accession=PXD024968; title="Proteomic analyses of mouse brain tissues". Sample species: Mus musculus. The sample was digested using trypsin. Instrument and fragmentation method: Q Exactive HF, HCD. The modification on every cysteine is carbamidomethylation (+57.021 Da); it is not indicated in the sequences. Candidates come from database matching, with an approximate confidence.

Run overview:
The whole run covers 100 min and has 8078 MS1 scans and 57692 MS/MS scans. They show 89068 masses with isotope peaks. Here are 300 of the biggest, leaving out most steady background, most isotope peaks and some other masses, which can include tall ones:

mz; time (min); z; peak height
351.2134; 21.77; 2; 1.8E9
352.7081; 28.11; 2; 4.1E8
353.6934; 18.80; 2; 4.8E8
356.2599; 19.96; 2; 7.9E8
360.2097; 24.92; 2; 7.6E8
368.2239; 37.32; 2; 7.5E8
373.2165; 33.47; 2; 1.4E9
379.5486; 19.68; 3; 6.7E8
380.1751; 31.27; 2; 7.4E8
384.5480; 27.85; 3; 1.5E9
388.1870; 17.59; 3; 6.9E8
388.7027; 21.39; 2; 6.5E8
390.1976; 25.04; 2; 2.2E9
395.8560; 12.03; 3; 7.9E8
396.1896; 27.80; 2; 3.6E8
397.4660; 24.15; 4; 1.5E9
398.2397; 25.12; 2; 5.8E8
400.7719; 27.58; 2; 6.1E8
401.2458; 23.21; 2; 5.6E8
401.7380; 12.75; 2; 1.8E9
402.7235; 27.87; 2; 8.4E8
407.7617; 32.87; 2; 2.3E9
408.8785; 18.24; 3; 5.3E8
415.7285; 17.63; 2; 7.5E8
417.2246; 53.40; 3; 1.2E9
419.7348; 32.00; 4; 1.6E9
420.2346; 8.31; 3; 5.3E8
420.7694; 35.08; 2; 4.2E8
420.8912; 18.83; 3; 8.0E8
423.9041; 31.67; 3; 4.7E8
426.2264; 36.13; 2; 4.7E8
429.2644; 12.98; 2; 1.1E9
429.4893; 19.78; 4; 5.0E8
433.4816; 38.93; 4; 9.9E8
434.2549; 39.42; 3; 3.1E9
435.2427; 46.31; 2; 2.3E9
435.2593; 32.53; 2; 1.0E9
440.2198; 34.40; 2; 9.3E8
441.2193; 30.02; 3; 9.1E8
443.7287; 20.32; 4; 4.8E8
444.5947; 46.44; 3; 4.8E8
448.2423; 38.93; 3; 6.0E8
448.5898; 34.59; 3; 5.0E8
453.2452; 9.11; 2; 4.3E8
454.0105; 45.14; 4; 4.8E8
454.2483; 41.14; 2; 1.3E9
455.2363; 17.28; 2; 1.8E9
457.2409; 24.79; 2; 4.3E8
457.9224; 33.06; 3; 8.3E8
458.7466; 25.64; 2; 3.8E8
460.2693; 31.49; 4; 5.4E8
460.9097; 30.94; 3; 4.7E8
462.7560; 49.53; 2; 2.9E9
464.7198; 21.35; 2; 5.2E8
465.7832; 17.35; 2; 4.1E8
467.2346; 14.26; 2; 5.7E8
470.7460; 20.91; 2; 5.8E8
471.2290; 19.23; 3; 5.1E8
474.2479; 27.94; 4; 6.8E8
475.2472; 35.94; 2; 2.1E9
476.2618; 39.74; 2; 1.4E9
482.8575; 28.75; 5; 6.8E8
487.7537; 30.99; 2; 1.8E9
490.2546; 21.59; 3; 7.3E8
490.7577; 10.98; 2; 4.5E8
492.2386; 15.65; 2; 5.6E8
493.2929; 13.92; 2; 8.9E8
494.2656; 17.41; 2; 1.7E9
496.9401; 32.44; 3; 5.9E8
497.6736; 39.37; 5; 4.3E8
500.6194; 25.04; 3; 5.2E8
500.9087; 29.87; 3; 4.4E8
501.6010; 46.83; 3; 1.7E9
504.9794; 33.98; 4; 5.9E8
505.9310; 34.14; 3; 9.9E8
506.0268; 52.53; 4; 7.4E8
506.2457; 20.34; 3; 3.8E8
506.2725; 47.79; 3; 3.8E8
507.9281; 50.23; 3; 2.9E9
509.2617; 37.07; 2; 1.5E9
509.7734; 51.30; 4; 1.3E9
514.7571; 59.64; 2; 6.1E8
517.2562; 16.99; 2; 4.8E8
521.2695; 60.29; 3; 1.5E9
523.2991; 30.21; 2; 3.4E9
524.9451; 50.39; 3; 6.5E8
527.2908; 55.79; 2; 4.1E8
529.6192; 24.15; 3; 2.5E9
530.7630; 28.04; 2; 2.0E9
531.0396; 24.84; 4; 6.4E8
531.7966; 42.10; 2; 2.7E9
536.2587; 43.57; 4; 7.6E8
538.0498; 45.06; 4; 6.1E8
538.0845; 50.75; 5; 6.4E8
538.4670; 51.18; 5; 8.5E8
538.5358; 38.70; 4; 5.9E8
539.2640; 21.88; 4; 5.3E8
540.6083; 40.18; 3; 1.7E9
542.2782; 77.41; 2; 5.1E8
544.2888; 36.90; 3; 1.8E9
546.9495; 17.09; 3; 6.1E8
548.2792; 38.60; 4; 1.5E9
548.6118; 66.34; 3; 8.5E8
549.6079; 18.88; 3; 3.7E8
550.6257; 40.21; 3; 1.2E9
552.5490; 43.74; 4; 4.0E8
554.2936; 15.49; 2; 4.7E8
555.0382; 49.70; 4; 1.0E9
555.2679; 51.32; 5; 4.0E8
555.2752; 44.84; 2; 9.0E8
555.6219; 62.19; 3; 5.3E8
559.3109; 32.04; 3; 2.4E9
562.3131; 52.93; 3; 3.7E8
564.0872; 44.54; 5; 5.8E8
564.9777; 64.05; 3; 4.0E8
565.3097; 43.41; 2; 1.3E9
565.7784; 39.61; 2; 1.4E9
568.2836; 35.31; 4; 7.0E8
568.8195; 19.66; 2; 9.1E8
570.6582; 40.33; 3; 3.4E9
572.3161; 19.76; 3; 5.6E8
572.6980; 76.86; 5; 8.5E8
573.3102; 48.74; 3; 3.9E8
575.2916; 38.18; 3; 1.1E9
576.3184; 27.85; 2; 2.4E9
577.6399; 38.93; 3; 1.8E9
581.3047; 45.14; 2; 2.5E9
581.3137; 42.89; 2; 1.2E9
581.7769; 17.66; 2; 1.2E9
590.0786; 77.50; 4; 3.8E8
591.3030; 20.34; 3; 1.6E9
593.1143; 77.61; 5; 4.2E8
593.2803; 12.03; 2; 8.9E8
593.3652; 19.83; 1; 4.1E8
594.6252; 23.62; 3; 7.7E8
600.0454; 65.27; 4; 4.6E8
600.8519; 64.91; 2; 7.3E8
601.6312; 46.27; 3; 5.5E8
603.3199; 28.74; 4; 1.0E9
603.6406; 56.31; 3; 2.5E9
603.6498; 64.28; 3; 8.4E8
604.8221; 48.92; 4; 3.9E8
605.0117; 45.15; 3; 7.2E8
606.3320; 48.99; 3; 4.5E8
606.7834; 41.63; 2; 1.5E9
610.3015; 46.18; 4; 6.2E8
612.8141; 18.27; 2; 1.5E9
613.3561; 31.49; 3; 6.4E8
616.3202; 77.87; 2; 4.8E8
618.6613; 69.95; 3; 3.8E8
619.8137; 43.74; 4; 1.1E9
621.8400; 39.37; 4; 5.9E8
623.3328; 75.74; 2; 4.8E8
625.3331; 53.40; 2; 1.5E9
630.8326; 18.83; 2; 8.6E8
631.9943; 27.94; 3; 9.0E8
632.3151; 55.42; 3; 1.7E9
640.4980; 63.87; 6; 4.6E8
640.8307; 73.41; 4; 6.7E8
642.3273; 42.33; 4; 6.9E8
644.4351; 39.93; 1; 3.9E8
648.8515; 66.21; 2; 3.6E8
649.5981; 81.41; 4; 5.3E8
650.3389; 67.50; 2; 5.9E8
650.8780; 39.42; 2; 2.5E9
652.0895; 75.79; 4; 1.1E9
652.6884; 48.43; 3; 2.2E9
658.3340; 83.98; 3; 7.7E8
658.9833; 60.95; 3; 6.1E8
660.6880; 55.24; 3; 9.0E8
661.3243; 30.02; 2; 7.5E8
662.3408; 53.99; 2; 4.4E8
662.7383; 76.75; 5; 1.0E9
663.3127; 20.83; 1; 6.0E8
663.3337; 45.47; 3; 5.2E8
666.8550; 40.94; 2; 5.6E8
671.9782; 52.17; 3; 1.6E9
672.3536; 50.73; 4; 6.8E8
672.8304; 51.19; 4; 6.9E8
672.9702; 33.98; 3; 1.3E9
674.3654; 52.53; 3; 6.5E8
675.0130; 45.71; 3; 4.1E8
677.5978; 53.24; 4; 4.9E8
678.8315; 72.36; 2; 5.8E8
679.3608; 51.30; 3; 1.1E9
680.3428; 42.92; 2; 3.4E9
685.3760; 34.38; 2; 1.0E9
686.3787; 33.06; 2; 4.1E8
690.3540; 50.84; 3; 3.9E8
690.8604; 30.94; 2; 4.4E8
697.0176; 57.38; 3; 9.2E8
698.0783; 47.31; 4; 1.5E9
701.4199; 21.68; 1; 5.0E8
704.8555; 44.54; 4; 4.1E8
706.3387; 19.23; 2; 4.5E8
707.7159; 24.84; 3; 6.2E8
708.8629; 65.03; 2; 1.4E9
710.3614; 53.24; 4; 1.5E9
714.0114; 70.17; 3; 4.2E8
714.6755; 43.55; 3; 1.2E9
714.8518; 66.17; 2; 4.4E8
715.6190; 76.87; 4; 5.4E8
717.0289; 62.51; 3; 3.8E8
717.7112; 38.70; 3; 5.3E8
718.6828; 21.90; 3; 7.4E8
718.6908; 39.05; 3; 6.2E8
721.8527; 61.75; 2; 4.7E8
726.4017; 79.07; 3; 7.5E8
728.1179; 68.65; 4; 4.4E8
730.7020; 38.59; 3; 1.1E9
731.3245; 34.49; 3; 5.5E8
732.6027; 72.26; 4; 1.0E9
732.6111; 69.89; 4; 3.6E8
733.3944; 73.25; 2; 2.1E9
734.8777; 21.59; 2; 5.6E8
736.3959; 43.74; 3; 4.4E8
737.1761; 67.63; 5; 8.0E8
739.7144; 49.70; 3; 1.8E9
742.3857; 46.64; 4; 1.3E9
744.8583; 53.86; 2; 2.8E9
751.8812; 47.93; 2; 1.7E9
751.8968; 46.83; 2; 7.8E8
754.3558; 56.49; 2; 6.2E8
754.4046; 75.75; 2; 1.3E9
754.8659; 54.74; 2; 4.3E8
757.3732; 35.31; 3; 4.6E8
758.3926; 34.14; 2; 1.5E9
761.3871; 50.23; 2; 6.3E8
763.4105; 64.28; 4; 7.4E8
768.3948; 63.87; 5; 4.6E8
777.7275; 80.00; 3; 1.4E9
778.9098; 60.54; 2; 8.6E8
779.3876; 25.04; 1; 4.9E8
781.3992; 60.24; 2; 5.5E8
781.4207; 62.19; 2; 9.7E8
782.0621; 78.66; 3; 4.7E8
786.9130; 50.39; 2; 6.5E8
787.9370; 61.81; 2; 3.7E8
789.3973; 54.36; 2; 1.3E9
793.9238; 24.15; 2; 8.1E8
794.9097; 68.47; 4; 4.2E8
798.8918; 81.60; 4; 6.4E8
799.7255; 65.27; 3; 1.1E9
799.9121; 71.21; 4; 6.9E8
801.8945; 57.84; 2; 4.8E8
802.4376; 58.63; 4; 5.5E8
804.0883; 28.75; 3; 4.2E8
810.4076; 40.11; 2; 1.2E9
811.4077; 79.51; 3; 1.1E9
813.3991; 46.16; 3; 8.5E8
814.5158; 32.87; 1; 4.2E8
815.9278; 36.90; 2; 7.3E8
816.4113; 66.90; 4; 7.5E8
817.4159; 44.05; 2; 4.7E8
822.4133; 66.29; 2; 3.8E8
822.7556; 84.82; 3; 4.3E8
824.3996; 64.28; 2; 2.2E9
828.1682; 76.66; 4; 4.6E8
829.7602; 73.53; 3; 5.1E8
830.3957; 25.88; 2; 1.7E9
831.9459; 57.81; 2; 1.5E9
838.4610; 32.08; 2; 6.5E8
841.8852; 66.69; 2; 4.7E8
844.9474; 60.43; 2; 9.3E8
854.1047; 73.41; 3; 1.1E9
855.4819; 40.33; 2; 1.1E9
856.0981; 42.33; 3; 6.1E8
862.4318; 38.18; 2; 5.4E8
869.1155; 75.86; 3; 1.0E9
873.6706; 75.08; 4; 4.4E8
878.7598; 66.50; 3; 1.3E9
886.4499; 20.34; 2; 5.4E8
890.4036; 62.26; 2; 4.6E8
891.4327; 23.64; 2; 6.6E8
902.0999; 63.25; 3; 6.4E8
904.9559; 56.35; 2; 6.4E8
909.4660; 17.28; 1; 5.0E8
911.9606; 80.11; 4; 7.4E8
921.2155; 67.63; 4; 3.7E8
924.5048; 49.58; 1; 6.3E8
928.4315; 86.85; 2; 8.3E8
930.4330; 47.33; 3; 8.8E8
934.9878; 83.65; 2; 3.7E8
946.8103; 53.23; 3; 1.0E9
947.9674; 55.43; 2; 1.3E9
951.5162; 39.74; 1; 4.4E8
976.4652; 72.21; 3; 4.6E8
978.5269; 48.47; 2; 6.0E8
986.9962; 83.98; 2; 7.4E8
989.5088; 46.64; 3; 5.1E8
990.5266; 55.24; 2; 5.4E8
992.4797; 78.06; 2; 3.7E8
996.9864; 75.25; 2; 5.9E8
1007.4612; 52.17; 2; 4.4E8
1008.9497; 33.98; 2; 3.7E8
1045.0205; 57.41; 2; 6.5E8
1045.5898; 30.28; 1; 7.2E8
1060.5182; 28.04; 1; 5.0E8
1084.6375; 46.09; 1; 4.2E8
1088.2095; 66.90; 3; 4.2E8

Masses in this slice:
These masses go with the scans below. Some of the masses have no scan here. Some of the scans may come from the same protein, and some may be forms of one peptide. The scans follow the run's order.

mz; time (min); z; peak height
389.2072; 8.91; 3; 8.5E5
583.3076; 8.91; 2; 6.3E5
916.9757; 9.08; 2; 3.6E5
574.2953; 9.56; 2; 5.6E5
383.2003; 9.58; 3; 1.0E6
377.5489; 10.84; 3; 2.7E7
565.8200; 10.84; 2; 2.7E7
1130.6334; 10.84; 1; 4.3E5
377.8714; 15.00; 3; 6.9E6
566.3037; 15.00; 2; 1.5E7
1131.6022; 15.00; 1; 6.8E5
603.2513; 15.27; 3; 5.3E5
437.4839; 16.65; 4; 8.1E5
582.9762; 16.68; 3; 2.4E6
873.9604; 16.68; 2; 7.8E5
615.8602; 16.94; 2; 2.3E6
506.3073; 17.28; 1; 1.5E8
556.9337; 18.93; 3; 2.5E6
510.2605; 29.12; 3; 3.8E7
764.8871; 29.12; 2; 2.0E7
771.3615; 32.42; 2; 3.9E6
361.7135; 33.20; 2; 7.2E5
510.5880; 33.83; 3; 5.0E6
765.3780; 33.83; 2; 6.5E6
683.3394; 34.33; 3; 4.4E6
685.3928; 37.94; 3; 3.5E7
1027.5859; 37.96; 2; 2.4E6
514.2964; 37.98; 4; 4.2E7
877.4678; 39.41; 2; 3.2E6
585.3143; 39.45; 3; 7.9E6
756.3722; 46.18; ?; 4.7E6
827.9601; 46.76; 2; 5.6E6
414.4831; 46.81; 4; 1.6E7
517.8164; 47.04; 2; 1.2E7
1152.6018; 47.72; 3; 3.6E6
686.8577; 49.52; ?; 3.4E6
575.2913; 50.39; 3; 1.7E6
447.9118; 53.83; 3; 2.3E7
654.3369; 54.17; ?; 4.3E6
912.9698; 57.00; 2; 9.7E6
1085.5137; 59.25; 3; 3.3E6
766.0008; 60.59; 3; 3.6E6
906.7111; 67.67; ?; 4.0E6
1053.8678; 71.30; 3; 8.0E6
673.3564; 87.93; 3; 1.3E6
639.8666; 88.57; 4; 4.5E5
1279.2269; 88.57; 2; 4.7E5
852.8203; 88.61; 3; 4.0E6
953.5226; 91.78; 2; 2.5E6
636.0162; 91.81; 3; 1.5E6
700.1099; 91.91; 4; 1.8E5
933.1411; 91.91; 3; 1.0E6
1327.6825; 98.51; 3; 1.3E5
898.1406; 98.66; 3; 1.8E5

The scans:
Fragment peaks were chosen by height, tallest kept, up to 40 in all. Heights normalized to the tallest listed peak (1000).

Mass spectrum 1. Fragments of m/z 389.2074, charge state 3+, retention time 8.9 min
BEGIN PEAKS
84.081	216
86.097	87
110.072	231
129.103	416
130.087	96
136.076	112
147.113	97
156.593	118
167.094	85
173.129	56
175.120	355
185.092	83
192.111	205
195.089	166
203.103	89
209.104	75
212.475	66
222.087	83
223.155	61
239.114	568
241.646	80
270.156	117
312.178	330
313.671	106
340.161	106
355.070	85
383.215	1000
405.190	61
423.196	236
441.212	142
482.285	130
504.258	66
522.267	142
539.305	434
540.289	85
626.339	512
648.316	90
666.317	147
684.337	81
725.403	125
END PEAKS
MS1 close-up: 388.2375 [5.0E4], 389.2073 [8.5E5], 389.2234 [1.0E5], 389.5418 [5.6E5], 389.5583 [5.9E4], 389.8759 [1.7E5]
Rank 1: THTTVSGVAHR
How sure: very high, 99%
Protein: Propionyl-CoA carboxylase beta chain, mitochondrial (Pccb, Q99MN9)
Annotated peaks:
110.072 immonium H
156.593 y2^2
175.120 y1
185.092 int. TT-H2O
192.111 y3^2
203.103 int. TT
209.104 int. AH
239.114 b2
241.646 y4^2
270.156 y5^2
312.178 y2
313.671 y6^2
340.161 b3
383.215 y3
423.196 b4-H2O
441.212 b4
482.285 y4
522.267 b5-H2O
539.305 y5
626.339 y6
666.317 b7-H2O
684.337 b7
725.403 y7

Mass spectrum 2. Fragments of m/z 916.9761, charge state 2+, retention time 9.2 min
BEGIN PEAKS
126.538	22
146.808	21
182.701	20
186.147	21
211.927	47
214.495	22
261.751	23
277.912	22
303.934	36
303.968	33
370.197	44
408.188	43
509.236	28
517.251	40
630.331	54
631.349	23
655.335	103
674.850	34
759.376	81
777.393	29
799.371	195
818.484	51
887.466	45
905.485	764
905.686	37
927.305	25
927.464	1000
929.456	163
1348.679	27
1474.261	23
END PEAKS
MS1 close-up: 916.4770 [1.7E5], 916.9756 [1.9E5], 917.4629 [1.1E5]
Rank 1: no reliable match

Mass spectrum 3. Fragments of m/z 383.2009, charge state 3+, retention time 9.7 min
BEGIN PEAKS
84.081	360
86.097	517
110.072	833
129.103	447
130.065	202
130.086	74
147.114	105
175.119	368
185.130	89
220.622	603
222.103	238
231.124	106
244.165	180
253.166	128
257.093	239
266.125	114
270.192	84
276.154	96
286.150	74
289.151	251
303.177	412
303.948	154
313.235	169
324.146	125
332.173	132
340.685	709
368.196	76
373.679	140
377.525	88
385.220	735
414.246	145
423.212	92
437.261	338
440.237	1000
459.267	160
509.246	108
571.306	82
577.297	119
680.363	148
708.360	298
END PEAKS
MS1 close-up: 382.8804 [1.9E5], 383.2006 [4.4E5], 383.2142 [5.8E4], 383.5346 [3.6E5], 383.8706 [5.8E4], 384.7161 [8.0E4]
Rank 1: LRDWHHQR
How sure: very high, 99%
Protein: Isoform 2 of PDZ and LIM domain protein 7 (Pdlim7, Q3TJD7-2)
Annotated peaks:
86.097 immonium L/I
110.072 immonium H
175.119 y1
220.622 y3^2
253.166 b2-NH3
266.125 int. HQ
270.192 b2
286.150 b4^2
289.151 y4^2
303.177 y2
324.146 int. WH
368.196 b3-NH3
373.679 y5-NH3^2
377.525 precursor-NH3^3
385.220 b3
423.212 b6^2
440.237 y3
509.246 y7-NH3^2
577.297 y4
680.363 a5
708.360 b5

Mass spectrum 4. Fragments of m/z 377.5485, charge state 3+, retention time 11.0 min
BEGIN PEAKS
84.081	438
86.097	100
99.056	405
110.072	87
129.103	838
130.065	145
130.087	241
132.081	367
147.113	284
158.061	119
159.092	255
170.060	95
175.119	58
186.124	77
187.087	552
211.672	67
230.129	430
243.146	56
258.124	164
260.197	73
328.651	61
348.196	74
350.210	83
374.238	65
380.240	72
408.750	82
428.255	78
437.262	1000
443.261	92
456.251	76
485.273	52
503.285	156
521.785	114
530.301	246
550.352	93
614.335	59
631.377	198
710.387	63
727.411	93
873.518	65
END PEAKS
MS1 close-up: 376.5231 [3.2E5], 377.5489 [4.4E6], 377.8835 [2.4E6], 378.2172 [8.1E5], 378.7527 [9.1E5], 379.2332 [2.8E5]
Rank 1: AWGGKKENLK
How sure: very high, 99%
Protein: Fructose-bisphosphate aldolase A (Aldoa, P05064)
Annotated peaks:
84.081 immonium K-NH3
86.097 immonium L/I
129.103 y1-H2O
130.087 y1-NH3
147.113 y1
159.092 immonium W
186.124 int. GK
230.129 a2
243.146 int. GGK
258.124 b2
260.197 y2
374.238 y3
380.240 y6^2
408.750 y7^2
428.255 y8-H2O^2
437.262 y8^2
443.261 int. GKKE
485.273 y4-H2O
503.285 y4
521.785 y9-NH3^2
530.301 y9^2
631.377 y5
873.518 y8

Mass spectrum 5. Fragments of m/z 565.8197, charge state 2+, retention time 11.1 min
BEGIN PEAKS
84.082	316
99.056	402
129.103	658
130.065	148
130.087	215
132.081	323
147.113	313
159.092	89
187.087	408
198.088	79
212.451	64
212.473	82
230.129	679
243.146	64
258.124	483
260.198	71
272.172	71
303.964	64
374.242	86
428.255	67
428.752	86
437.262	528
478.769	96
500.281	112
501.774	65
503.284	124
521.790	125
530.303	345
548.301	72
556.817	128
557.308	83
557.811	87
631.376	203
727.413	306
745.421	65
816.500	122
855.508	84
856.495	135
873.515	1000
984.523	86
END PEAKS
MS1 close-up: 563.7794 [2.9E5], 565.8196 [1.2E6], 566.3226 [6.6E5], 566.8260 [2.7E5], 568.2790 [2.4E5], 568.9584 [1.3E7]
The same neutral mass as scan 4, in a different charge state and at about the same time. Recurring here: that scan's y1, y2, y3, y4, y5, y8, y8^2 and y9^2.
Rank 1: AWGGKKENLK
How sure: very high, 99%
Protein: Fructose-bisphosphate aldolase A (Aldoa, P05064)
Annotated peaks:
84.082 immonium K-NH3
129.103 y1-H2O
130.087 y1-NH3
147.113 y1
159.092 immonium W
230.129 a2
243.146 int. GGK
258.124 b2
260.198 y2
374.242 y3
428.255 y8-H2O^2
428.752 y8-NH3^2
437.262 y8^2
500.281 int. KKEN
503.284 y4
521.790 y9-NH3^2
530.303 y9^2
556.817 precursor-H2O^2
557.308 precursor-NH3^2
557.811 precursor-NH3^2 13C
631.376 y5
816.500 y7
855.508 y8-H2O
856.495 y8-NH3
873.515 y8
984.523 b9

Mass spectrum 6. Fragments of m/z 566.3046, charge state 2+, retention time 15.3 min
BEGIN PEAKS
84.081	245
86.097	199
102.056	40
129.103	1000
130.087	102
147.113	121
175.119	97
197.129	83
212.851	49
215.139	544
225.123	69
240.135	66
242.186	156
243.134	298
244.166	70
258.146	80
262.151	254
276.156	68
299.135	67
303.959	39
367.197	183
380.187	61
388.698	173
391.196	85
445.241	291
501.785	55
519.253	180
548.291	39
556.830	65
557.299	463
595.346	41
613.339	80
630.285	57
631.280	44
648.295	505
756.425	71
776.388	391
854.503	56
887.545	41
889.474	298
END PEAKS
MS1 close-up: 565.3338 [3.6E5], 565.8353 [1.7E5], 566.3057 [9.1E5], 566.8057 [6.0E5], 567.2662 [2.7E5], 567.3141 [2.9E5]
Rank 1: EILKEQESR
How sure: very high, 99%
Protein: Parkinson disease protein 7 homolog (Park7, Q99LX0)
Annotated peaks:
84.081 immonium K-NH3
86.097 immonium L/I
102.056 a1
175.119 y1
215.139 a2
225.123 b2-H2O
240.135 int. KE-H2O
242.186 int. LK
243.134 b2
258.146 int. KE
262.151 y2
380.187 y6-NH3^2
388.698 y6^2
391.196 y3
445.241 y7^2
501.785 y8^2
519.253 y4
557.299 precursor-H2O^2
595.346 b5-H2O
630.285 y5-H2O
648.295 y5
776.388 y6
889.474 y7

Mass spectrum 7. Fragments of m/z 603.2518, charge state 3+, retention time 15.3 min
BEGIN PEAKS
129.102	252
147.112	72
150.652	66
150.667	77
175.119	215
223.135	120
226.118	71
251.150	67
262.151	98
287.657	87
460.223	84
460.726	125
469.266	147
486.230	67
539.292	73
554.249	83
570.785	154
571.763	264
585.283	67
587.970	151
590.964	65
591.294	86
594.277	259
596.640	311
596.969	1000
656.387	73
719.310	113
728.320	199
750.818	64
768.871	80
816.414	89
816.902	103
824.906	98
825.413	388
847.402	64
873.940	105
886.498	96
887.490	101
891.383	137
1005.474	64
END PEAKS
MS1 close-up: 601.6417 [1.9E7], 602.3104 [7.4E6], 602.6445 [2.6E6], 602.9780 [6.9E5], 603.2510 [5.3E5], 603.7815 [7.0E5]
Rank 1: DKMM[+15.9949]NGSHYSYSESR
How sure: low, 45%
Other candidates: DKM[+15.9949]MNGSHYSYSESR (low, 45%)
The doubt is over which residue is modified.
Protein: Parkinson disease protein 7 homolog (Park7, Q99LX0)
Annotated peaks, taking the likeliest candidate:
175.119 y1
226.118 b2-H2O
262.151 y2
460.223 y4-H2O
728.320 y6
891.383 y7

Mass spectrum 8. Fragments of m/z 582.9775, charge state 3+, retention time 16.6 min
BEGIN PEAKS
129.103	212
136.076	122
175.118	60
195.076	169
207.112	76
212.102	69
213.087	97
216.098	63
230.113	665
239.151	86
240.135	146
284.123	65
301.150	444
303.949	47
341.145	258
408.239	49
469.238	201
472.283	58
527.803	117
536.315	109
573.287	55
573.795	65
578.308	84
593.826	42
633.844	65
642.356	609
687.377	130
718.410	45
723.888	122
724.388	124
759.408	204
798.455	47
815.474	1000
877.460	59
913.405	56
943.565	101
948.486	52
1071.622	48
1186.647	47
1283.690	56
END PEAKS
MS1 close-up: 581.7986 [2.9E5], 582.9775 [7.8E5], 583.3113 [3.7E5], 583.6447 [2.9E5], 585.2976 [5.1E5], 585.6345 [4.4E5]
Rank 1: TQAYPDQKPGTSGLRK
How sure: very high, 99%
Protein: Phosphoglucomutase-1 (Pgm1, Q9D0F9)
Annotated peaks:
129.103 y1-H2O
136.076 immonium Y
212.102 b2-H2O
213.087 b2-NH3
230.113 b2
284.123 b3-NH3
301.150 b3
341.145 int. PDQ
408.239 y8^2
469.238 int. PDQK
472.283 y9^2
527.803 y10-NH3^2
536.315 y10^2
593.826 y11^2
633.844 y12-NH3^2
642.356 y12^2
718.410 y7
723.888 y13^2
724.388 y13^2 13C
759.408 y14^2
798.455 y8-NH3
815.474 y8
943.565 y9
1071.622 y10
1186.647 y11
1283.690 y12

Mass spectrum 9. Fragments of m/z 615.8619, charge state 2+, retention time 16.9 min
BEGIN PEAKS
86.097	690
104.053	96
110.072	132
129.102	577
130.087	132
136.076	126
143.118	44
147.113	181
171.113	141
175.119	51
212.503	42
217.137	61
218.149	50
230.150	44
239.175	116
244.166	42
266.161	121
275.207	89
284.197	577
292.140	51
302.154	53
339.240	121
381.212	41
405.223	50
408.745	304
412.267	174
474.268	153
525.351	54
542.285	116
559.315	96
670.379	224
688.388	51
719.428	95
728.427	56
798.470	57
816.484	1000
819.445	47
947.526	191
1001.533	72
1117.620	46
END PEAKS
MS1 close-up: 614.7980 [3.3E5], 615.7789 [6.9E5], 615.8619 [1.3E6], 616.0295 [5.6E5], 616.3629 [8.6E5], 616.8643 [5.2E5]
Rank 1: IGIMPGHIHKK
How sure: very high, 99%
Protein: Succinate--CoA ligase [ADP/GDP-forming] subunit alpha, mitochondrial (Suclg1, Q9WUM5)
Annotated peaks:
86.097 immonium L/I
104.053 immonium M
110.072 immonium H
129.102 y1-H2O
130.087 y1-NH3
143.118 a2
147.113 y1
171.113 b2
266.161 int. HK
275.207 y2
284.197 b3
292.140 int. PGH
302.154 int. GIM
405.223 int. PGHI
408.745 y7^2
412.267 y3
474.268 y8^2
525.351 y4
542.285 int. PGHIH
559.315 y10^2
670.379 int. PGHIHK
719.428 y6
816.484 y7
947.526 y8
1117.620 y10

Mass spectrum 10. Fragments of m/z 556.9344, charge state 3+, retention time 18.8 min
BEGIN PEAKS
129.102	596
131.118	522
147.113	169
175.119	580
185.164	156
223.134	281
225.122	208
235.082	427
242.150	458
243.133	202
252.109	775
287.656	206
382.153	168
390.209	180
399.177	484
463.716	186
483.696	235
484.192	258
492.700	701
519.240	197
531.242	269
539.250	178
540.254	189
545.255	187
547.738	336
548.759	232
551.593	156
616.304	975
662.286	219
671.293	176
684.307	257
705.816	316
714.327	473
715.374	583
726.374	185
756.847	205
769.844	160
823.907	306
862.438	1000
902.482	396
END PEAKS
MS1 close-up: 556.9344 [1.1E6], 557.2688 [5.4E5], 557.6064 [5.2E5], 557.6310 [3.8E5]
Rank 1: LQSIGTENTEENRR + a sodium ion in place of a proton (+21.982 Da) (site open)
How sure: low, 40%
Protein: Fructose-bisphosphate aldolase A (Aldoa, P05064), if the peptide is right
Annotated peaks:
175.119 y1
223.134 y3^2
225.122 b2-NH3
242.150 b2
287.656 y4^2
519.240 y13^3
705.816 y12-NH3^2
714.327 y12^2
769.844 y13-NH3^2

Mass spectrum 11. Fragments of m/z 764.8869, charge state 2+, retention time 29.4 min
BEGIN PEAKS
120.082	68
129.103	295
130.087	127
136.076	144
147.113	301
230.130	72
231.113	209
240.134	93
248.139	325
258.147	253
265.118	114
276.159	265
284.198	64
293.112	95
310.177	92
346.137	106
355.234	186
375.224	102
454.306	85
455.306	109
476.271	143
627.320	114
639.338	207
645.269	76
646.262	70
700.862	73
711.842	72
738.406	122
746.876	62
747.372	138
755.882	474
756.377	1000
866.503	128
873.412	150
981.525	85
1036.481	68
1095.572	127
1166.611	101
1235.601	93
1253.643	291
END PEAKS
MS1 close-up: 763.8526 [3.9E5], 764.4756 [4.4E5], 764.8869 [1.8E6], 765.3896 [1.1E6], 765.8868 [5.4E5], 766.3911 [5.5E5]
Rank 1: QFSANDKVYTVEK
How sure: very high, 99%
Protein: Phosphoglucomutase-1 (Pgm1, Q9D0F9)
Annotated peaks:
120.082 immonium F
129.103 y1-H2O
130.087 y1-NH3
136.076 immonium Y
147.113 y1
248.139 a2
258.147 y2-H2O
265.118 int. YT
276.159 y2
346.137 b3-NH3
375.224 y3
476.271 y4
627.320 b11^2
639.338 y5
645.269 b6-H2O
700.862 y12^2
738.406 y6
755.882 precursor-H2O^2
756.377 precursor-NH3^2
866.503 y7
873.412 b8-NH3
981.525 y8
1036.481 b9-NH3
1095.572 y9
1166.611 y10
1235.601 b11-H2O
1253.643 y11

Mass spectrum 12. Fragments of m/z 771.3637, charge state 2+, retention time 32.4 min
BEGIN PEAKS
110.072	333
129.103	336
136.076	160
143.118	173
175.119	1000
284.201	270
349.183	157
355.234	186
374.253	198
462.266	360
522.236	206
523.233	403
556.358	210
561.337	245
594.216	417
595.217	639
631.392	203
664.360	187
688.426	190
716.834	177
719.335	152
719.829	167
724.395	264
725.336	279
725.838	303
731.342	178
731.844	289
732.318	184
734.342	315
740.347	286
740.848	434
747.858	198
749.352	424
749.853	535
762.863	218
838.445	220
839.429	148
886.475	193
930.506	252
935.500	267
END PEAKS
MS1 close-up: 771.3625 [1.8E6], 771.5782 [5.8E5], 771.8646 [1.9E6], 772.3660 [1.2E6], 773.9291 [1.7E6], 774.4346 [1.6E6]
Rank 1: GILAADESTGSIAKR, carrying an iron(III) ion in place of three protons (+52.911 Da) at an undetermined site
How sure: very low, 35%
Protein: Fructose-bisphosphate aldolase A (Aldoa, P05064), if the peptide is right
Annotated peaks:
143.118 a2
175.119 y1
284.201 b3
355.234 b4
374.253 y3
556.358 y5-H2O
594.216 b6
631.392 y6
734.342 y14-NH3^2
762.863 precursor-NH3^2
930.506 y9-H2O

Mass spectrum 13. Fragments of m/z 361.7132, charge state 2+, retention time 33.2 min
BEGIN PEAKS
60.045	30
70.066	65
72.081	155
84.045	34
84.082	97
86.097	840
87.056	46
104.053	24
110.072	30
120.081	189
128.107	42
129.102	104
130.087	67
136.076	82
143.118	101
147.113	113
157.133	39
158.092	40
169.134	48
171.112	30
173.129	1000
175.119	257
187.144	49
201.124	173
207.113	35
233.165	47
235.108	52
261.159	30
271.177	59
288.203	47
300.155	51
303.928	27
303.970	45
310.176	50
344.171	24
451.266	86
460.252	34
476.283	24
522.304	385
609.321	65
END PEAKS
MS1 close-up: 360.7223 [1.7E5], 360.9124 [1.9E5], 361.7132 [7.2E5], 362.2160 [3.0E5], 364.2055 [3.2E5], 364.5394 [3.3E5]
Rank 1: no confident match

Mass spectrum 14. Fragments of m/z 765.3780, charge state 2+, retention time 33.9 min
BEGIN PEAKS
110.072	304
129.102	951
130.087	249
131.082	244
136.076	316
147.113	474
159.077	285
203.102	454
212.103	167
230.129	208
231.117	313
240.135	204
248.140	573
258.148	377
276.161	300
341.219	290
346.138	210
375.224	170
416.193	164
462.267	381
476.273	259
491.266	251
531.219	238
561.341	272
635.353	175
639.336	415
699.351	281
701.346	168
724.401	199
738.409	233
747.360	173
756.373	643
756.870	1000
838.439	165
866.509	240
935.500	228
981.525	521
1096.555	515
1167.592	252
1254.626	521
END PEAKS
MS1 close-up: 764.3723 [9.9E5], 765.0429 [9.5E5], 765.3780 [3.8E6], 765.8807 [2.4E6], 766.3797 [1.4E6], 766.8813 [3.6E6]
Compared with scan 11, this peptide measures about 0.98 Da heavier. Recurring here: scan 11's y1, y3, y4, y5, y6 and y8. Shifted by that mass, divided by the ion's charge: that scan's y9 to 1096.555, y10 to 1167.592, y11 to 1254.626, y12^2 to 701.346.
Rank 1: QFSAN[+0.9840]DKVYTVEK
How sure: very high, 99%
Protein: Phosphoglucomutase-1 (Pgm1, Q9D0F9)
Annotated peaks:
129.102 y1-H2O
130.087 y1-NH3
131.082 int. SA-CO
136.076 immonium Y
147.113 y1
159.077 int. SA
248.140 a2
258.148 y2-H2O
346.138 b3-NH3
375.224 y3
416.193 b4-H2O
476.273 y4
491.266 y8^2
531.219 b5-H2O
639.336 y5
701.346 y12^2
738.409 y6
756.373 precursor-H2O^2
756.870 precursor-NH3^2
981.525 y8
1096.555 y9
1167.592 y10
1254.626 y11

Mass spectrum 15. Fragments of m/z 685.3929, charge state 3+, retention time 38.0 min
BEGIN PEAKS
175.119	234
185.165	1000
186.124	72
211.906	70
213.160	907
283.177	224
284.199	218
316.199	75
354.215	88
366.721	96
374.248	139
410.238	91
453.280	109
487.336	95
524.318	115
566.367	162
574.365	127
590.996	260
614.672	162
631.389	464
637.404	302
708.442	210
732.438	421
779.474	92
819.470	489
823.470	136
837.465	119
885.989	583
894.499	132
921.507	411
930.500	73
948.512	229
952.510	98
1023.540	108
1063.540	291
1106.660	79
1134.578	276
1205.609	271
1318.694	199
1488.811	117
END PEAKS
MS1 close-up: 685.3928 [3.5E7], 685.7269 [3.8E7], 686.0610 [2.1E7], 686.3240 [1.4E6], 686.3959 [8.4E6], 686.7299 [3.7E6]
Rank 1: IVAPGKGILAADESTGSIAKR
How sure: very high, 99%
Protein: Fructose-bisphosphate aldolase A (Aldoa, P05064)
Annotated peaks:
175.119 y1
185.165 a2
186.124 int. GK
213.160 b2
283.177 int. PGK
284.199 b3
316.199 y6^2
354.215 int. APGK
366.721 y7^2
374.248 y3
410.238 y8^2
453.280 int. PGKGI
487.336 y4
566.367 b6
574.365 y5
590.996 y18^3
614.672 y19^3
631.389 y6
732.438 y7
819.470 y8
837.465 y17^2
885.989 y18^2
921.507 y19^2
930.500 y9-H2O
948.512 y9
1063.540 y10
1106.660 b12
1134.578 y11
1205.609 y12
1318.694 y13
1488.811 y15

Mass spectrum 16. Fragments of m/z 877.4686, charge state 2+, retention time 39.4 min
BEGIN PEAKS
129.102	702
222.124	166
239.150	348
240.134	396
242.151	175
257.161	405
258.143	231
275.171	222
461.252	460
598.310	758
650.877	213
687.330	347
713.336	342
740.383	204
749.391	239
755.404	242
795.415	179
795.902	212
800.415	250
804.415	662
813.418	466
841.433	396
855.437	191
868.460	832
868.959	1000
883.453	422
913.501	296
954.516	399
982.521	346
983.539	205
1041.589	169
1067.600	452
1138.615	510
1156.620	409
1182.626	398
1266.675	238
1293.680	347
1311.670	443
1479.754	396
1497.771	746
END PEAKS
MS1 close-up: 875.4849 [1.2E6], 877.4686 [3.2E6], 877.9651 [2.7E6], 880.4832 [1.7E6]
Rank 1: KQSVEDILKDHWQK
How sure: very high, 99%
Protein: Phosphoglucomutase-1 (Pgm1, Q9D0F9)
Annotated peaks:
129.102 y1-H2O
239.150 b2-H2O
240.134 b2-NH3
257.161 b2
258.143 y2-NH3
275.171 y2
461.252 y3
598.310 y4
687.330 b6
713.336 y5
740.383 b12^2
749.391 y12^2
795.415 b13-H2O^2
795.902 b13-NH3^2
800.415 b7
804.415 b13^2
813.418 y13^2
841.433 y6
868.460 precursor-H2O^2
868.959 precursor-NH3^2
913.501 b8
954.516 y7
1041.589 b9
1067.600 y8
1138.615 b10-H2O
1156.620 b10
1182.626 y9
1293.680 b11
1311.670 y10
1479.754 b12
1497.771 y12

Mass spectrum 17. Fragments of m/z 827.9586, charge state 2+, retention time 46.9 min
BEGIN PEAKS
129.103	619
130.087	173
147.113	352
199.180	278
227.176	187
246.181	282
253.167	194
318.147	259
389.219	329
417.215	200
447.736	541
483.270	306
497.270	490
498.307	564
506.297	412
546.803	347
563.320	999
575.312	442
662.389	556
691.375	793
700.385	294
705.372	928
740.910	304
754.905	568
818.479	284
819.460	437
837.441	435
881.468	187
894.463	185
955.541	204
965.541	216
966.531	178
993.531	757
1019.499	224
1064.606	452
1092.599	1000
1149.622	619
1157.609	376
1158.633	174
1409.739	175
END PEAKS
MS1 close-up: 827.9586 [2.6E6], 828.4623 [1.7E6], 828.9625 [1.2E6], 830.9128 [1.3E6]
Rank 1: IRIDAMHGVVGPYVK
How sure: very high, 99%
Protein: Phosphoglucomutase-1 (Pgm1, Q9D0F9)
Annotated peaks:
129.103 y1-H2O
130.087 y1-NH3
147.113 y1
246.181 y2
253.167 b2-NH3
318.147 int. GPY
417.215 int. VGPY
447.736 b8^2
497.270 b9^2
498.307 b4
506.297 y4
546.803 b10^2
563.320 y5
575.312 b11^2
662.389 y6
700.385 b6
705.372 b13^2
754.905 b14^2
818.479 y8
837.441 b7
894.463 b8
955.541 y9
965.541 a9
993.531 b9
1064.606 a10
1092.599 b10
1149.622 b11
1157.609 y11
1409.739 b13

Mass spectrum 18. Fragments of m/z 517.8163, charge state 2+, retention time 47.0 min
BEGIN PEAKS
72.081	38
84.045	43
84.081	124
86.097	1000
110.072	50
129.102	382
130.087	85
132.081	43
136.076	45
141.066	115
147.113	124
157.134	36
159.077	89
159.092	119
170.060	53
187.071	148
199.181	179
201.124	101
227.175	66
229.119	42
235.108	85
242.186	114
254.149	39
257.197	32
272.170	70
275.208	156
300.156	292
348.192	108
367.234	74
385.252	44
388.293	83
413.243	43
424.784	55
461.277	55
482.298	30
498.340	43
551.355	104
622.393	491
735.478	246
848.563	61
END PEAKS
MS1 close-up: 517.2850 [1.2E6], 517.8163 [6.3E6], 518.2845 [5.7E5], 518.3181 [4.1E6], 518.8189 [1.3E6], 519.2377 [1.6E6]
Rank 1: ADLIAYLKK
How sure: very high, 99%
Protein: Cytochrome c, somatic (Cycs, P62897)
Annotated peaks:
84.081 immonium K-NH3
86.097 immonium L/I
129.102 y1-H2O
130.087 y1-NH3
136.076 immonium Y
147.113 y1
159.077 a2
187.071 b2
199.181 int. LI-CO
201.124 int. DL-CO
227.175 int. LI
229.119 int. DL
235.108 int. AY
242.186 int. LK
257.197 y2-H2O
275.208 y2
300.156 b3
348.192 int. IAY
388.293 y3
413.243 b4
424.784 y7^2
461.277 int. LIAY
482.298 y8^2
551.355 y4
622.393 y5
735.478 y6
848.563 y7

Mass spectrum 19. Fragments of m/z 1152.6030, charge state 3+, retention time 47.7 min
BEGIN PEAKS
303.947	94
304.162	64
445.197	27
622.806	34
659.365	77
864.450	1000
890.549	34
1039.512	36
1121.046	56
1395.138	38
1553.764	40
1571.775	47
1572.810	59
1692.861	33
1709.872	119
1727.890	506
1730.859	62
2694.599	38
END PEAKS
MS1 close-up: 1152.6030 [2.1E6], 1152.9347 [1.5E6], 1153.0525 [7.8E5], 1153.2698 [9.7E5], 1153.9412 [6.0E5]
Rank 1: M[+15.9949]GPPPWWDLSPALTMRLRLLASFSGGGLAWR
How sure: very low, 30%
Annotated peaks:
659.365 y6

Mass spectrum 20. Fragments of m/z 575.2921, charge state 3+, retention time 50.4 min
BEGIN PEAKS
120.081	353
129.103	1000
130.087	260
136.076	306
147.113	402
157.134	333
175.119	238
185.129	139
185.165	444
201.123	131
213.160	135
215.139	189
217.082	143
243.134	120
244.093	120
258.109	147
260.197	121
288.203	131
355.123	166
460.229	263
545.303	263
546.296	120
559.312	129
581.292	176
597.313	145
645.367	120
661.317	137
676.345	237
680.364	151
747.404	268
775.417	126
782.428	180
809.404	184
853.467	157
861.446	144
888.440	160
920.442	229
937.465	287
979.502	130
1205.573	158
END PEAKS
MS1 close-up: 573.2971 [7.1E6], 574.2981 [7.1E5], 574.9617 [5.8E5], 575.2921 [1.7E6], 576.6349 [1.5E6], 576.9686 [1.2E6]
Rank 1: LINDYVSNQTQGMIK
How sure: low, 60%
Protein: Serine (or cysteine) peptidase inhibitor, clade A, member 3K (Serpina3k, A0A0R4J0I1) (or a close relative), if the peptide is right
Annotated peaks:
129.103 y1-H2O
130.087 y1-NH3
136.076 immonium Y
147.113 y1
260.197 y2
460.229 y8^2

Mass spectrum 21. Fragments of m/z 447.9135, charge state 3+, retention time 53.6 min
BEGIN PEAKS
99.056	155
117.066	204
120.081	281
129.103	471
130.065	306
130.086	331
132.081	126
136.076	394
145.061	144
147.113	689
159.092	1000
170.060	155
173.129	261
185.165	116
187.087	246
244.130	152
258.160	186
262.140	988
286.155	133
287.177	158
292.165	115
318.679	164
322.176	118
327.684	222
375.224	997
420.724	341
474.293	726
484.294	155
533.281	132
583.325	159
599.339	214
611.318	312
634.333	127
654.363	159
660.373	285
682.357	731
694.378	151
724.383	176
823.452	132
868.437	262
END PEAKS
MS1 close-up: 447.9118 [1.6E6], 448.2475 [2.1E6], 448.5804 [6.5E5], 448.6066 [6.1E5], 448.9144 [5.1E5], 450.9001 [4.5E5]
Rank 1: not identified

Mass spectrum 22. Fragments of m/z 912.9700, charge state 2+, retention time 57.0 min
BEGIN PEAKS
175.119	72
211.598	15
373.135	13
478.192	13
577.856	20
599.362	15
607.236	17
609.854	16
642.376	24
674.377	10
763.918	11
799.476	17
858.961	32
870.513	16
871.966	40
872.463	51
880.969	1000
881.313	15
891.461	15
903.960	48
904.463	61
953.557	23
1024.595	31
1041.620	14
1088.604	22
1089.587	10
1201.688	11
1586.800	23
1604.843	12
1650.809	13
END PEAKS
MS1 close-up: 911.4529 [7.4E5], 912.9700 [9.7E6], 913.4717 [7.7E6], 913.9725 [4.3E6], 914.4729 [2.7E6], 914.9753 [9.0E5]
Rank 1: FSNEEIAM[+15.9949]ATVTALRR
How sure: low, 60%
Protein: Fructose-bisphosphate aldolase A (Aldoa, P05064), if the peptide is right
Annotated peaks:
175.119 y1
478.192 b4
577.856 y11-CH4SO^2
599.362 y5-NH3
607.236 b5
609.854 y11^2
642.376 y12-CH4SO^2
674.377 y12^2
799.476 y7-NH3
870.513 y8-NH3
880.969 precursor-CH4SO^2
903.960 precursor-H2O^2
904.463 precursor-NH3^2
1041.620 y10-CH4SO
1201.688 y11-NH3
1650.809 b15

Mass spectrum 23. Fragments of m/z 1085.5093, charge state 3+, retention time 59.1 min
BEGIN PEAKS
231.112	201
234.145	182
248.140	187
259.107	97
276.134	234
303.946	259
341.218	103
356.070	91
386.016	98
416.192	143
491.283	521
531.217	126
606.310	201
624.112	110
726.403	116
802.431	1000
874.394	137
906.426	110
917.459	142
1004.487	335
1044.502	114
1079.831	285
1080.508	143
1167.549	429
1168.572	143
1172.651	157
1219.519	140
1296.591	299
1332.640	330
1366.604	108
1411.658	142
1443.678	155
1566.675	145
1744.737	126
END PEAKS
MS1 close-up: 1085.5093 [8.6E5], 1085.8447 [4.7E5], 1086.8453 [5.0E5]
Rank 1: QFSAN[+0.9840]DKVYTVEKADNFEYSDPVDGSISK
How sure: low, 60%
Other candidates: QFSANDKVYTVEKADN[+0.9840]FEYSDPVDGSISK (very low, 15%)
The doubt is over which residue is modified.
Protein: Phosphoglucomutase-1 (Pgm1, Q9D0F9), if the peptide is right
Annotated peaks, taking the likeliest candidate:
234.145 y2
248.140 a2
259.107 b2-NH3
276.134 b2
416.192 b4-H2O
491.283 y5
531.217 b5-H2O
606.310 y6
802.431 y8
874.394 b8-NH3
906.426 b16^2
917.459 y9
1004.487 y10
1079.831 precursor-NH3^3
1167.549 y11
1296.591 y12

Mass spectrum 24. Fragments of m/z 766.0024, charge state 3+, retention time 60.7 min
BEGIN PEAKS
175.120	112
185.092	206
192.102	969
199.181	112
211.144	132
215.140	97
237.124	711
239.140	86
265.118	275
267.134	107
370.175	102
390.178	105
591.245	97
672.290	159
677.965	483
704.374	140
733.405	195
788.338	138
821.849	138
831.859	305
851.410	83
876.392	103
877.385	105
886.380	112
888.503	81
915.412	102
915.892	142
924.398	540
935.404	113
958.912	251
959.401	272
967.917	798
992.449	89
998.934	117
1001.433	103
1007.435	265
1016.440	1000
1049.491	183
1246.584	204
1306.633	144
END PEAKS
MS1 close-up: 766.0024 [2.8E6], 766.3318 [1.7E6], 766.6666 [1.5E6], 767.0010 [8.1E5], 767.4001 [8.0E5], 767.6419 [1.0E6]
Rank 1: YTPSGQSGAAASESLFISNHAY with a potassium ion in place of a proton (+37.956 Da) (unlocalised)
How sure: low, 40%
Protein: Fructose-bisphosphate aldolase A (Aldoa, P05064), if the peptide is right
Annotated peaks:
185.092 int. PS
237.124 a2
265.118 b2
390.178 y3
591.245 y5
677.965 y20^3
788.338 y15^2
831.859 y16^2
851.410 y7
915.412 y18-H2O^2
915.892 y18-NH3^2
924.398 y18^2
958.912 y19-H2O^2
959.401 y19-NH3^2
967.917 y19^2
1007.435 y20-H2O^2
1016.440 y20^2

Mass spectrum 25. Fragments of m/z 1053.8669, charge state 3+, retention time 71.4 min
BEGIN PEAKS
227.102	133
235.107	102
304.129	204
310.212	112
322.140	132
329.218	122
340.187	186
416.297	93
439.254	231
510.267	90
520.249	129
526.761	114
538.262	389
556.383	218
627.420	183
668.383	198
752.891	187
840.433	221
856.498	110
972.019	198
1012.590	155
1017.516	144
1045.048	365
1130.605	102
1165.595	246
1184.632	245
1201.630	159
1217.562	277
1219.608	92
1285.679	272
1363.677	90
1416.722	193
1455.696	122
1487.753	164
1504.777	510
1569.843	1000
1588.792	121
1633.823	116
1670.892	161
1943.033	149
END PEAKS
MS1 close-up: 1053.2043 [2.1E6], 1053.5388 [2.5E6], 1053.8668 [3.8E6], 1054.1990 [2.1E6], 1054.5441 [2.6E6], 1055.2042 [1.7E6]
Rank 1: YASICQQN[-17.0265]GIVPIVEPEILPDGDHDLKR
How sure: very low, 25%
Other candidates: YASICQQ[-17.0265]NGIVPIVEPEILPDGDHDLKR (very low, 5%); YASICQ[-17.0265]QNGIVPIVEPEILPDGDHDLKR (very low, 5%)
The doubt is over which residue is modified.
Protein: Fructose-bisphosphate aldolase A (Aldoa, P05064) (or a close relative), if the peptide is right
Annotated peaks, taking the likeliest candidate:
235.107 b2
304.129 b3-H2O
310.212 int. IVP
322.140 b3
340.187 int. PEI
416.297 y3
439.254 int. PIVE
526.761 y9^2
668.383 y5
752.891 y13^2
840.433 y7
972.019 y17^2
1165.595 y10
1217.562 b11
1487.753 y13-NH3
1504.777 y13
1633.823 y14
1943.033 y17

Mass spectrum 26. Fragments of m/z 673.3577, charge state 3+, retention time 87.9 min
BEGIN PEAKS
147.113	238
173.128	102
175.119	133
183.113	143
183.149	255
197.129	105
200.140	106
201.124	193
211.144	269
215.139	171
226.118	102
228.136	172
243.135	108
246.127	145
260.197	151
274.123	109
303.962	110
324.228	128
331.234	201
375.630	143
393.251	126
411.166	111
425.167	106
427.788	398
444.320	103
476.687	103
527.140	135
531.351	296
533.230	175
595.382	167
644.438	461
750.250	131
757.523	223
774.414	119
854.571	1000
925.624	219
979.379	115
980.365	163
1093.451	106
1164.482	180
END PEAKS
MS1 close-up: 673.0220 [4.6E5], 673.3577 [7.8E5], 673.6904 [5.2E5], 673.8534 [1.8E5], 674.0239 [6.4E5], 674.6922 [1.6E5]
Rank 1: INQDPQVM[+15.9949]LAPLISIALK, carrying a calcium ion in place of two protons (+37.947 Da) at an undetermined site
How sure: moderate, 80%
Other candidates: INQDP[+15.9949]QVMLAPLISIALK with a calcium ion in place of two protons (+37.947 Da); the site is not settled (very low, 10%)
The doubt is over which residue is modified.
Protein: Phosphoglucomutase-1 (Pgm1, Q9D0F9)
Annotated peaks, taking the likeliest candidate:
147.113 y1
173.128 int. IS-CO
183.113 int. IS-H2O
183.149 int. PL-CO
200.140 a2
201.124 int. IS
211.144 int. PL
226.118 int. PQ
228.136 b2
260.197 y2
324.228 int. PLI
331.234 y3
427.788 y8^2
444.320 y4
531.351 y5
595.382 int. PLISIA
644.438 y6
757.523 y7
854.571 y8
925.624 y9
980.365 b8
1093.451 b9
1164.482 b10

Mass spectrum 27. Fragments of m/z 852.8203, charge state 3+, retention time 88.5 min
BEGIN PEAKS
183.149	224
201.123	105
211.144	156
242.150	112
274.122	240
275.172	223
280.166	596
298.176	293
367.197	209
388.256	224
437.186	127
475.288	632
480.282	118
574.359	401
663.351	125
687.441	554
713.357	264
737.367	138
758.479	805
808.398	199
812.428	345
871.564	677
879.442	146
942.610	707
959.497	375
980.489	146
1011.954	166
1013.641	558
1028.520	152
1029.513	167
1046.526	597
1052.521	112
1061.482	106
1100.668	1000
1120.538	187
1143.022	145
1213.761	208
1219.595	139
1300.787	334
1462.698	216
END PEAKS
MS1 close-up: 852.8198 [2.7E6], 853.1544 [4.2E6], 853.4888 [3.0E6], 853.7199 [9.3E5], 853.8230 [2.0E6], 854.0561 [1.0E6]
Rank 1: NQDKNIVFSPLSISAALALVSLGAK
How sure: very high, 99%
Protein: Serine (or cysteine) peptidase inhibitor, clade A, member 3K (Serpina3k, A0A0R4J0I1)
Annotated peaks:
183.149 int. PL-CO
201.123 y2-NH3
211.144 int. PL
242.150 int. LGA
275.172 y3
280.166 int. SPL-H2O
298.176 int. SPL
388.256 y4
475.288 y5
574.359 y6
663.351 b12-H2O^2
687.441 y7
713.357 b6
758.479 y8
812.428 b7
871.564 y9
959.497 b8
1013.641 y11
1028.520 b9-H2O
1046.526 b9
1100.668 y12
1213.761 y13
1300.787 y14

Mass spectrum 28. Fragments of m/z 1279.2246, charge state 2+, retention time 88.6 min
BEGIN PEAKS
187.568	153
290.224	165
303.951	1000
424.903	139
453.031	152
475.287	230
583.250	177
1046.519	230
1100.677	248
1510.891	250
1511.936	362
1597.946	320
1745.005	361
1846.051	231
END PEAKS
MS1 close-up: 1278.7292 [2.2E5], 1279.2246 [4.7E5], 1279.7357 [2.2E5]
Rank 1: NQDKNIVFSPLSISAALALVSLGAK selected as M+1
How sure: low, 60%
Protein: Serine (or cysteine) peptidase inhibitor, clade A, member 3K (Serpina3k, A0A0R4J0I1), if the peptide is right
Annotated peaks:
475.287 y5
583.250 b5-NH3
1046.519 b9
1100.677 y12
1510.891 y16
1597.946 y17
1745.005 y18

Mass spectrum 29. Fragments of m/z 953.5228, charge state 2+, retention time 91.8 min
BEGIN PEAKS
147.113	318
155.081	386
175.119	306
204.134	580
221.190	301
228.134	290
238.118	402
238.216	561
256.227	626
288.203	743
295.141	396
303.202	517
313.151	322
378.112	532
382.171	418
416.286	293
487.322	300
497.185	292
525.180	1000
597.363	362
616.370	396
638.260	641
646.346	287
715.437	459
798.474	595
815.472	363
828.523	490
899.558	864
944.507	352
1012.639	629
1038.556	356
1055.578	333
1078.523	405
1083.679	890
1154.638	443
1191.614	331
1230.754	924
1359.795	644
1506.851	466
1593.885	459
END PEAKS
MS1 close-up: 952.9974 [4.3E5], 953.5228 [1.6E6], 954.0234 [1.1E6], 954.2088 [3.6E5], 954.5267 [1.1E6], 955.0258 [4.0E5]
Rank 1: GPGTSFEFALAIVEALVGK
How sure: very high, 99%
Protein: Parkinson disease protein 7 homolog (Park7, Q99LX0)
Annotated peaks:
147.113 y1
155.081 b2
204.134 y2
295.141 b4-H2O
303.202 y3
313.151 b4
382.171 b5-H2O
416.286 y4
487.322 y5
616.370 y6
715.437 y7
828.523 y8
899.558 y9
944.507 precursor-H2O^2
1012.639 y10
1078.523 b11
1083.679 y11
1191.614 b12
1230.754 y12
1359.795 y13
1506.851 y14
1593.885 y15

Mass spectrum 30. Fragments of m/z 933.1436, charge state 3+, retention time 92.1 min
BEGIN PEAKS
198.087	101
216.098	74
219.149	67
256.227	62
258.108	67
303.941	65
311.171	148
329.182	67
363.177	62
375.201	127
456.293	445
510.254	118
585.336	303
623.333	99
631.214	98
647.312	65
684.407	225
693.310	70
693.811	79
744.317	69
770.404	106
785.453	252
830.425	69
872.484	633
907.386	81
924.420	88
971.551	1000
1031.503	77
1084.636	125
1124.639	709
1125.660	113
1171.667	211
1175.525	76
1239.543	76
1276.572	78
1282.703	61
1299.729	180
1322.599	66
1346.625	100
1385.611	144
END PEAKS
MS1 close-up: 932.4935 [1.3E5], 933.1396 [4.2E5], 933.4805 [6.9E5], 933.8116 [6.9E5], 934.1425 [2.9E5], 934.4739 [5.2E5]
Rank 1: VFQSNANYAENFIQSIVSTVEPALR
How sure: very high, 99%
Protein: Phosphoglucomutase-1 (Pgm1, Q9D0F9)
Annotated peaks:
198.087 int. QS-H2O
216.098 int. QS
219.149 a2
311.171 int. IQS-H2O
329.182 int. IQS
375.201 b3
456.293 y4
585.336 y5
647.312 b6
684.407 y6
785.453 y7
872.484 y8
907.386 b8-NH3
924.420 b8
971.551 y9
1084.636 y10
1171.667 y11
1282.703 y12-NH3
1299.729 y12
1385.611 b12

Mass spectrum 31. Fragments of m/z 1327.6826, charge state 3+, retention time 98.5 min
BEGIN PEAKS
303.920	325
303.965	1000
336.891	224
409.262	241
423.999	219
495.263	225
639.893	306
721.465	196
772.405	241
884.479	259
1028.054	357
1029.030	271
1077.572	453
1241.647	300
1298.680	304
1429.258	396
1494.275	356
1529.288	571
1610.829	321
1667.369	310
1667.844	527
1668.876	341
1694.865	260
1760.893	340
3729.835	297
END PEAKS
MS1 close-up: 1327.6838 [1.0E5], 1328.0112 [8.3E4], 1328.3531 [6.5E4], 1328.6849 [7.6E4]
Rank 1: VFQSNANYAEN[+0.9840]FIQSIVSTVEPALRQEATLVVGGDGR
How sure: low, 60%
Other candidates: VFQSNANYAENFIQ[+0.9840]SIVSTVEPALRQEATLVVGGDGR (very low, 25%)
The doubt is over which residue is modified.
Protein: Phosphoglucomutase-1 (Pgm1, Q9D0F9)
Annotated peaks, taking the likeliest candidate:
884.479 y17^2
1028.054 y20^2
1077.572 y21^2
1241.647 y24^2
1429.258 y27^2
1529.288 y29^2
1610.829 y30^2
1667.844 y31^2
1694.865 y32-NH3^2
1760.893 b32^2

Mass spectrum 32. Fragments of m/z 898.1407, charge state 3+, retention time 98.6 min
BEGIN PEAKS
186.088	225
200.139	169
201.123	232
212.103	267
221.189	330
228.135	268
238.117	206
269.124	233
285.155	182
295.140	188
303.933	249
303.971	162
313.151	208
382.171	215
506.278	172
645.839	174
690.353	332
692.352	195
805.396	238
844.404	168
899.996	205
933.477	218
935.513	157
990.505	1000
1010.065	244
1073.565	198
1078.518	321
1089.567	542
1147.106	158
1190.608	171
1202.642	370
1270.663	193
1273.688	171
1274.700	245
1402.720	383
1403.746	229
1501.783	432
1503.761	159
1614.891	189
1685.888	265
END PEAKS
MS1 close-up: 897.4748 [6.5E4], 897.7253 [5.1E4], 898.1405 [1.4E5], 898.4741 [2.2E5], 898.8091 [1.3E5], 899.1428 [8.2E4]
Compared with scan 29, this peptide measures about 786.37 Da heavier. Shared peaks include scan 29's b4 and b11. Shifted by that mass: scan 29's y1 to 933.477 (y8 here), y2 to 990.505 (y9 here), y3 to 1089.567 (y10 here), y4 to 1202.642 (y11 here), y5 to 1273.688 (y12 here).
Rank 1: GPGTSFEFALAIVEALVGKDMANQVK
How sure: very high, 99%
Protein: Parkinson disease protein 7 homolog (Park7, Q99LX0)
Annotated peaks:
186.088 int. AN
200.139 int. QV-CO
212.103 b3
228.135 int. QV
285.155 a4
295.140 b4-H2O
313.151 b4
382.171 b5-H2O
690.353 y6
805.396 y7
899.996 y17^2
933.477 y8
935.513 y18^2
990.505 y9
1073.565 y20^2
1078.518 b11
1089.567 y10
1147.106 y21^2
1190.608 y22^2
1202.642 y11
1273.688 y12
1274.700 y12 13C
1402.720 y13
1501.783 y14
1614.891 y15
1685.888 y16

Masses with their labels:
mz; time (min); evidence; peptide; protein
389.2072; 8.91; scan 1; THTTVSGVAHR; Pccb
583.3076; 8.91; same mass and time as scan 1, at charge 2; THTTVSGVAHR; Pccb
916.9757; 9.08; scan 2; not assigned; -
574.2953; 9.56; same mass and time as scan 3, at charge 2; LRDWHHQR; Pdlim7
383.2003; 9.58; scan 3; LRDWHHQR; Pdlim7
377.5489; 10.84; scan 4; AWGGKKENLK; Aldoa
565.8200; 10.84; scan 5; AWGGKKENLK; Aldoa
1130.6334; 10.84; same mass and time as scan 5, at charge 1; AWGGKKENLK; Aldoa
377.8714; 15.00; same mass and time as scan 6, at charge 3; EILKEQESR; Park7
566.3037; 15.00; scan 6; EILKEQESR; Park7
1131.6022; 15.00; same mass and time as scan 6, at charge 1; EILKEQESR; Park7
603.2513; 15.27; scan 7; DKMM[+15.9949]NGSHYSYSESR (site uncertain); Park7
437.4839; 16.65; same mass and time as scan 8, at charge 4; TQAYPDQKPGTSGLRK; Pgm1
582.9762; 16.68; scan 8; TQAYPDQKPGTSGLRK; Pgm1
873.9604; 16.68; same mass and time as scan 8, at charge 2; TQAYPDQKPGTSGLRK; Pgm1
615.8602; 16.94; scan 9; IGIMPGHIHKK; Suclg1
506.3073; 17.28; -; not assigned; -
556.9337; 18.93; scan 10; LQSIGTENTEENRR + a sodium ion in place of a proton (+21.982 Da) (site open) (only a guess); Aldoa, if the peptide is right
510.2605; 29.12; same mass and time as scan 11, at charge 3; QFSANDKVYTVEK; Pgm1
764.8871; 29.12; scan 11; QFSANDKVYTVEK; Pgm1
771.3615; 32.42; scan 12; GILAADESTGSIAKR and an iron(III) ion in place of three protons (+52.911 Da), position not fixed by the fragments (only a guess); Aldoa, if the peptide is right
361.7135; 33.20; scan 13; not assigned; -
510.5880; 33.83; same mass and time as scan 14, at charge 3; QFSAN[+0.9840]DKVYTVEK; Pgm1
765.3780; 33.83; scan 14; QFSAN[+0.9840]DKVYTVEK; Pgm1
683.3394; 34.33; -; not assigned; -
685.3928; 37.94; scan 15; IVAPGKGILAADESTGSIAKR; Aldoa
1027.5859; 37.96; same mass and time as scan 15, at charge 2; IVAPGKGILAADESTGSIAKR; Aldoa
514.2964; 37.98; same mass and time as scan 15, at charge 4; IVAPGKGILAADESTGSIAKR; Aldoa
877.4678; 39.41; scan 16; KQSVEDILKDHWQK; Pgm1
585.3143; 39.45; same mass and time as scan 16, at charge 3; KQSVEDILKDHWQK; Pgm1
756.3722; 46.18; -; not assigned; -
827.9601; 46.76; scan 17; IRIDAMHGVVGPYVK; Pgm1
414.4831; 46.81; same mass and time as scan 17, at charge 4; IRIDAMHGVVGPYVK; Pgm1
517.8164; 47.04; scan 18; ADLIAYLKK; Cycs
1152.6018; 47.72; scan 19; M[+15.9949]GPPPWWDLSPALTMRLRLLASFSGGGLAWR (only a guess); -
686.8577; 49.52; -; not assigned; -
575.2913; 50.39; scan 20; LINDYVSNQTQGMIK (uncertain); Serpina3k (or a close relative), if the peptide is right
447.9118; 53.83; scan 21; not assigned; -
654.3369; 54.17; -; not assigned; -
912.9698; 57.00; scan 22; FSNEEIAM[+15.9949]ATVTALRR (uncertain); Aldoa, if the peptide is right
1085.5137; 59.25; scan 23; QFSAN[+0.9840]DKVYTVEKADNFEYSDPVDGSISK (uncertain); Pgm1, if the peptide is right
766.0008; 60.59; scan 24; YTPSGQSGAAASESLFISNHAY with a potassium ion in place of a proton (+37.956 Da) (unlocalised) (only a guess); Aldoa, if the peptide is right
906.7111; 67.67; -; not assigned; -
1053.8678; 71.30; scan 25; YASICQQN[-17.0265]GIVPIVEPEILPDGDHDLKR (only a guess); Aldoa (or a close relative), if the peptide is right
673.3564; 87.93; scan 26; INQDPQVM[+15.9949]LAPLISIALK plus a calcium ion in place of two protons (+37.947 Da), site not determined (site uncertain); Pgm1
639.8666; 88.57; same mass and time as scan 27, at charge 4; NQDKNIVFSPLSISAALALVSLGAK; Serpina3k
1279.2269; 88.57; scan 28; NQDKNIVFSPLSISAALALVSLGAK selected as M+1 (uncertain); Serpina3k, if the peptide is right
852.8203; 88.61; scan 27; NQDKNIVFSPLSISAALALVSLGAK; Serpina3k
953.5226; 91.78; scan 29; GPGTSFEFALAIVEALVGK; Park7
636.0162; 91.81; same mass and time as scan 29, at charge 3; GPGTSFEFALAIVEALVGK; Park7
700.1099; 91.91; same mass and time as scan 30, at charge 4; VFQSNANYAENFIQSIVSTVEPALR; Pgm1
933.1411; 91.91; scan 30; VFQSNANYAENFIQSIVSTVEPALR; Pgm1
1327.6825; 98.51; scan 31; VFQSNANYAEN[+0.9840]FIQSIVSTVEPALRQEATLVVGGDGR (site uncertain); Pgm1
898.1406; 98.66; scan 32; GPGTSFEFALAIVEALVGKDMANQVK; Park7

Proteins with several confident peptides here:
- Scans 4, 5 and 15: 2 peptides of Fructose-bisphosphate aldolase A (Aldoa, P05064). These scans cover residues 23-43 and 313-322 of its 364 residues. Scans 10, 12, 22, 24 and 25 may belong here too.
- Scans 6, 7, 29 and 32: 4 peptides of Parkinson disease protein 7 homolog (Park7, Q99LX0). These scans cover residues 90-98, 131-145 and 157-182 of its 189 residues.
- Scans 8, 11, 14, 16, 17, 26, 30 and 31: 7 peptides of Phosphoglucomutase-1 (Pgm1, Q9D0F9). These scans cover residues 9-24, 28-64, 220-234, 406-419, 458-470 and 528-545 of its 562 residues. Scan 23 may belong here too.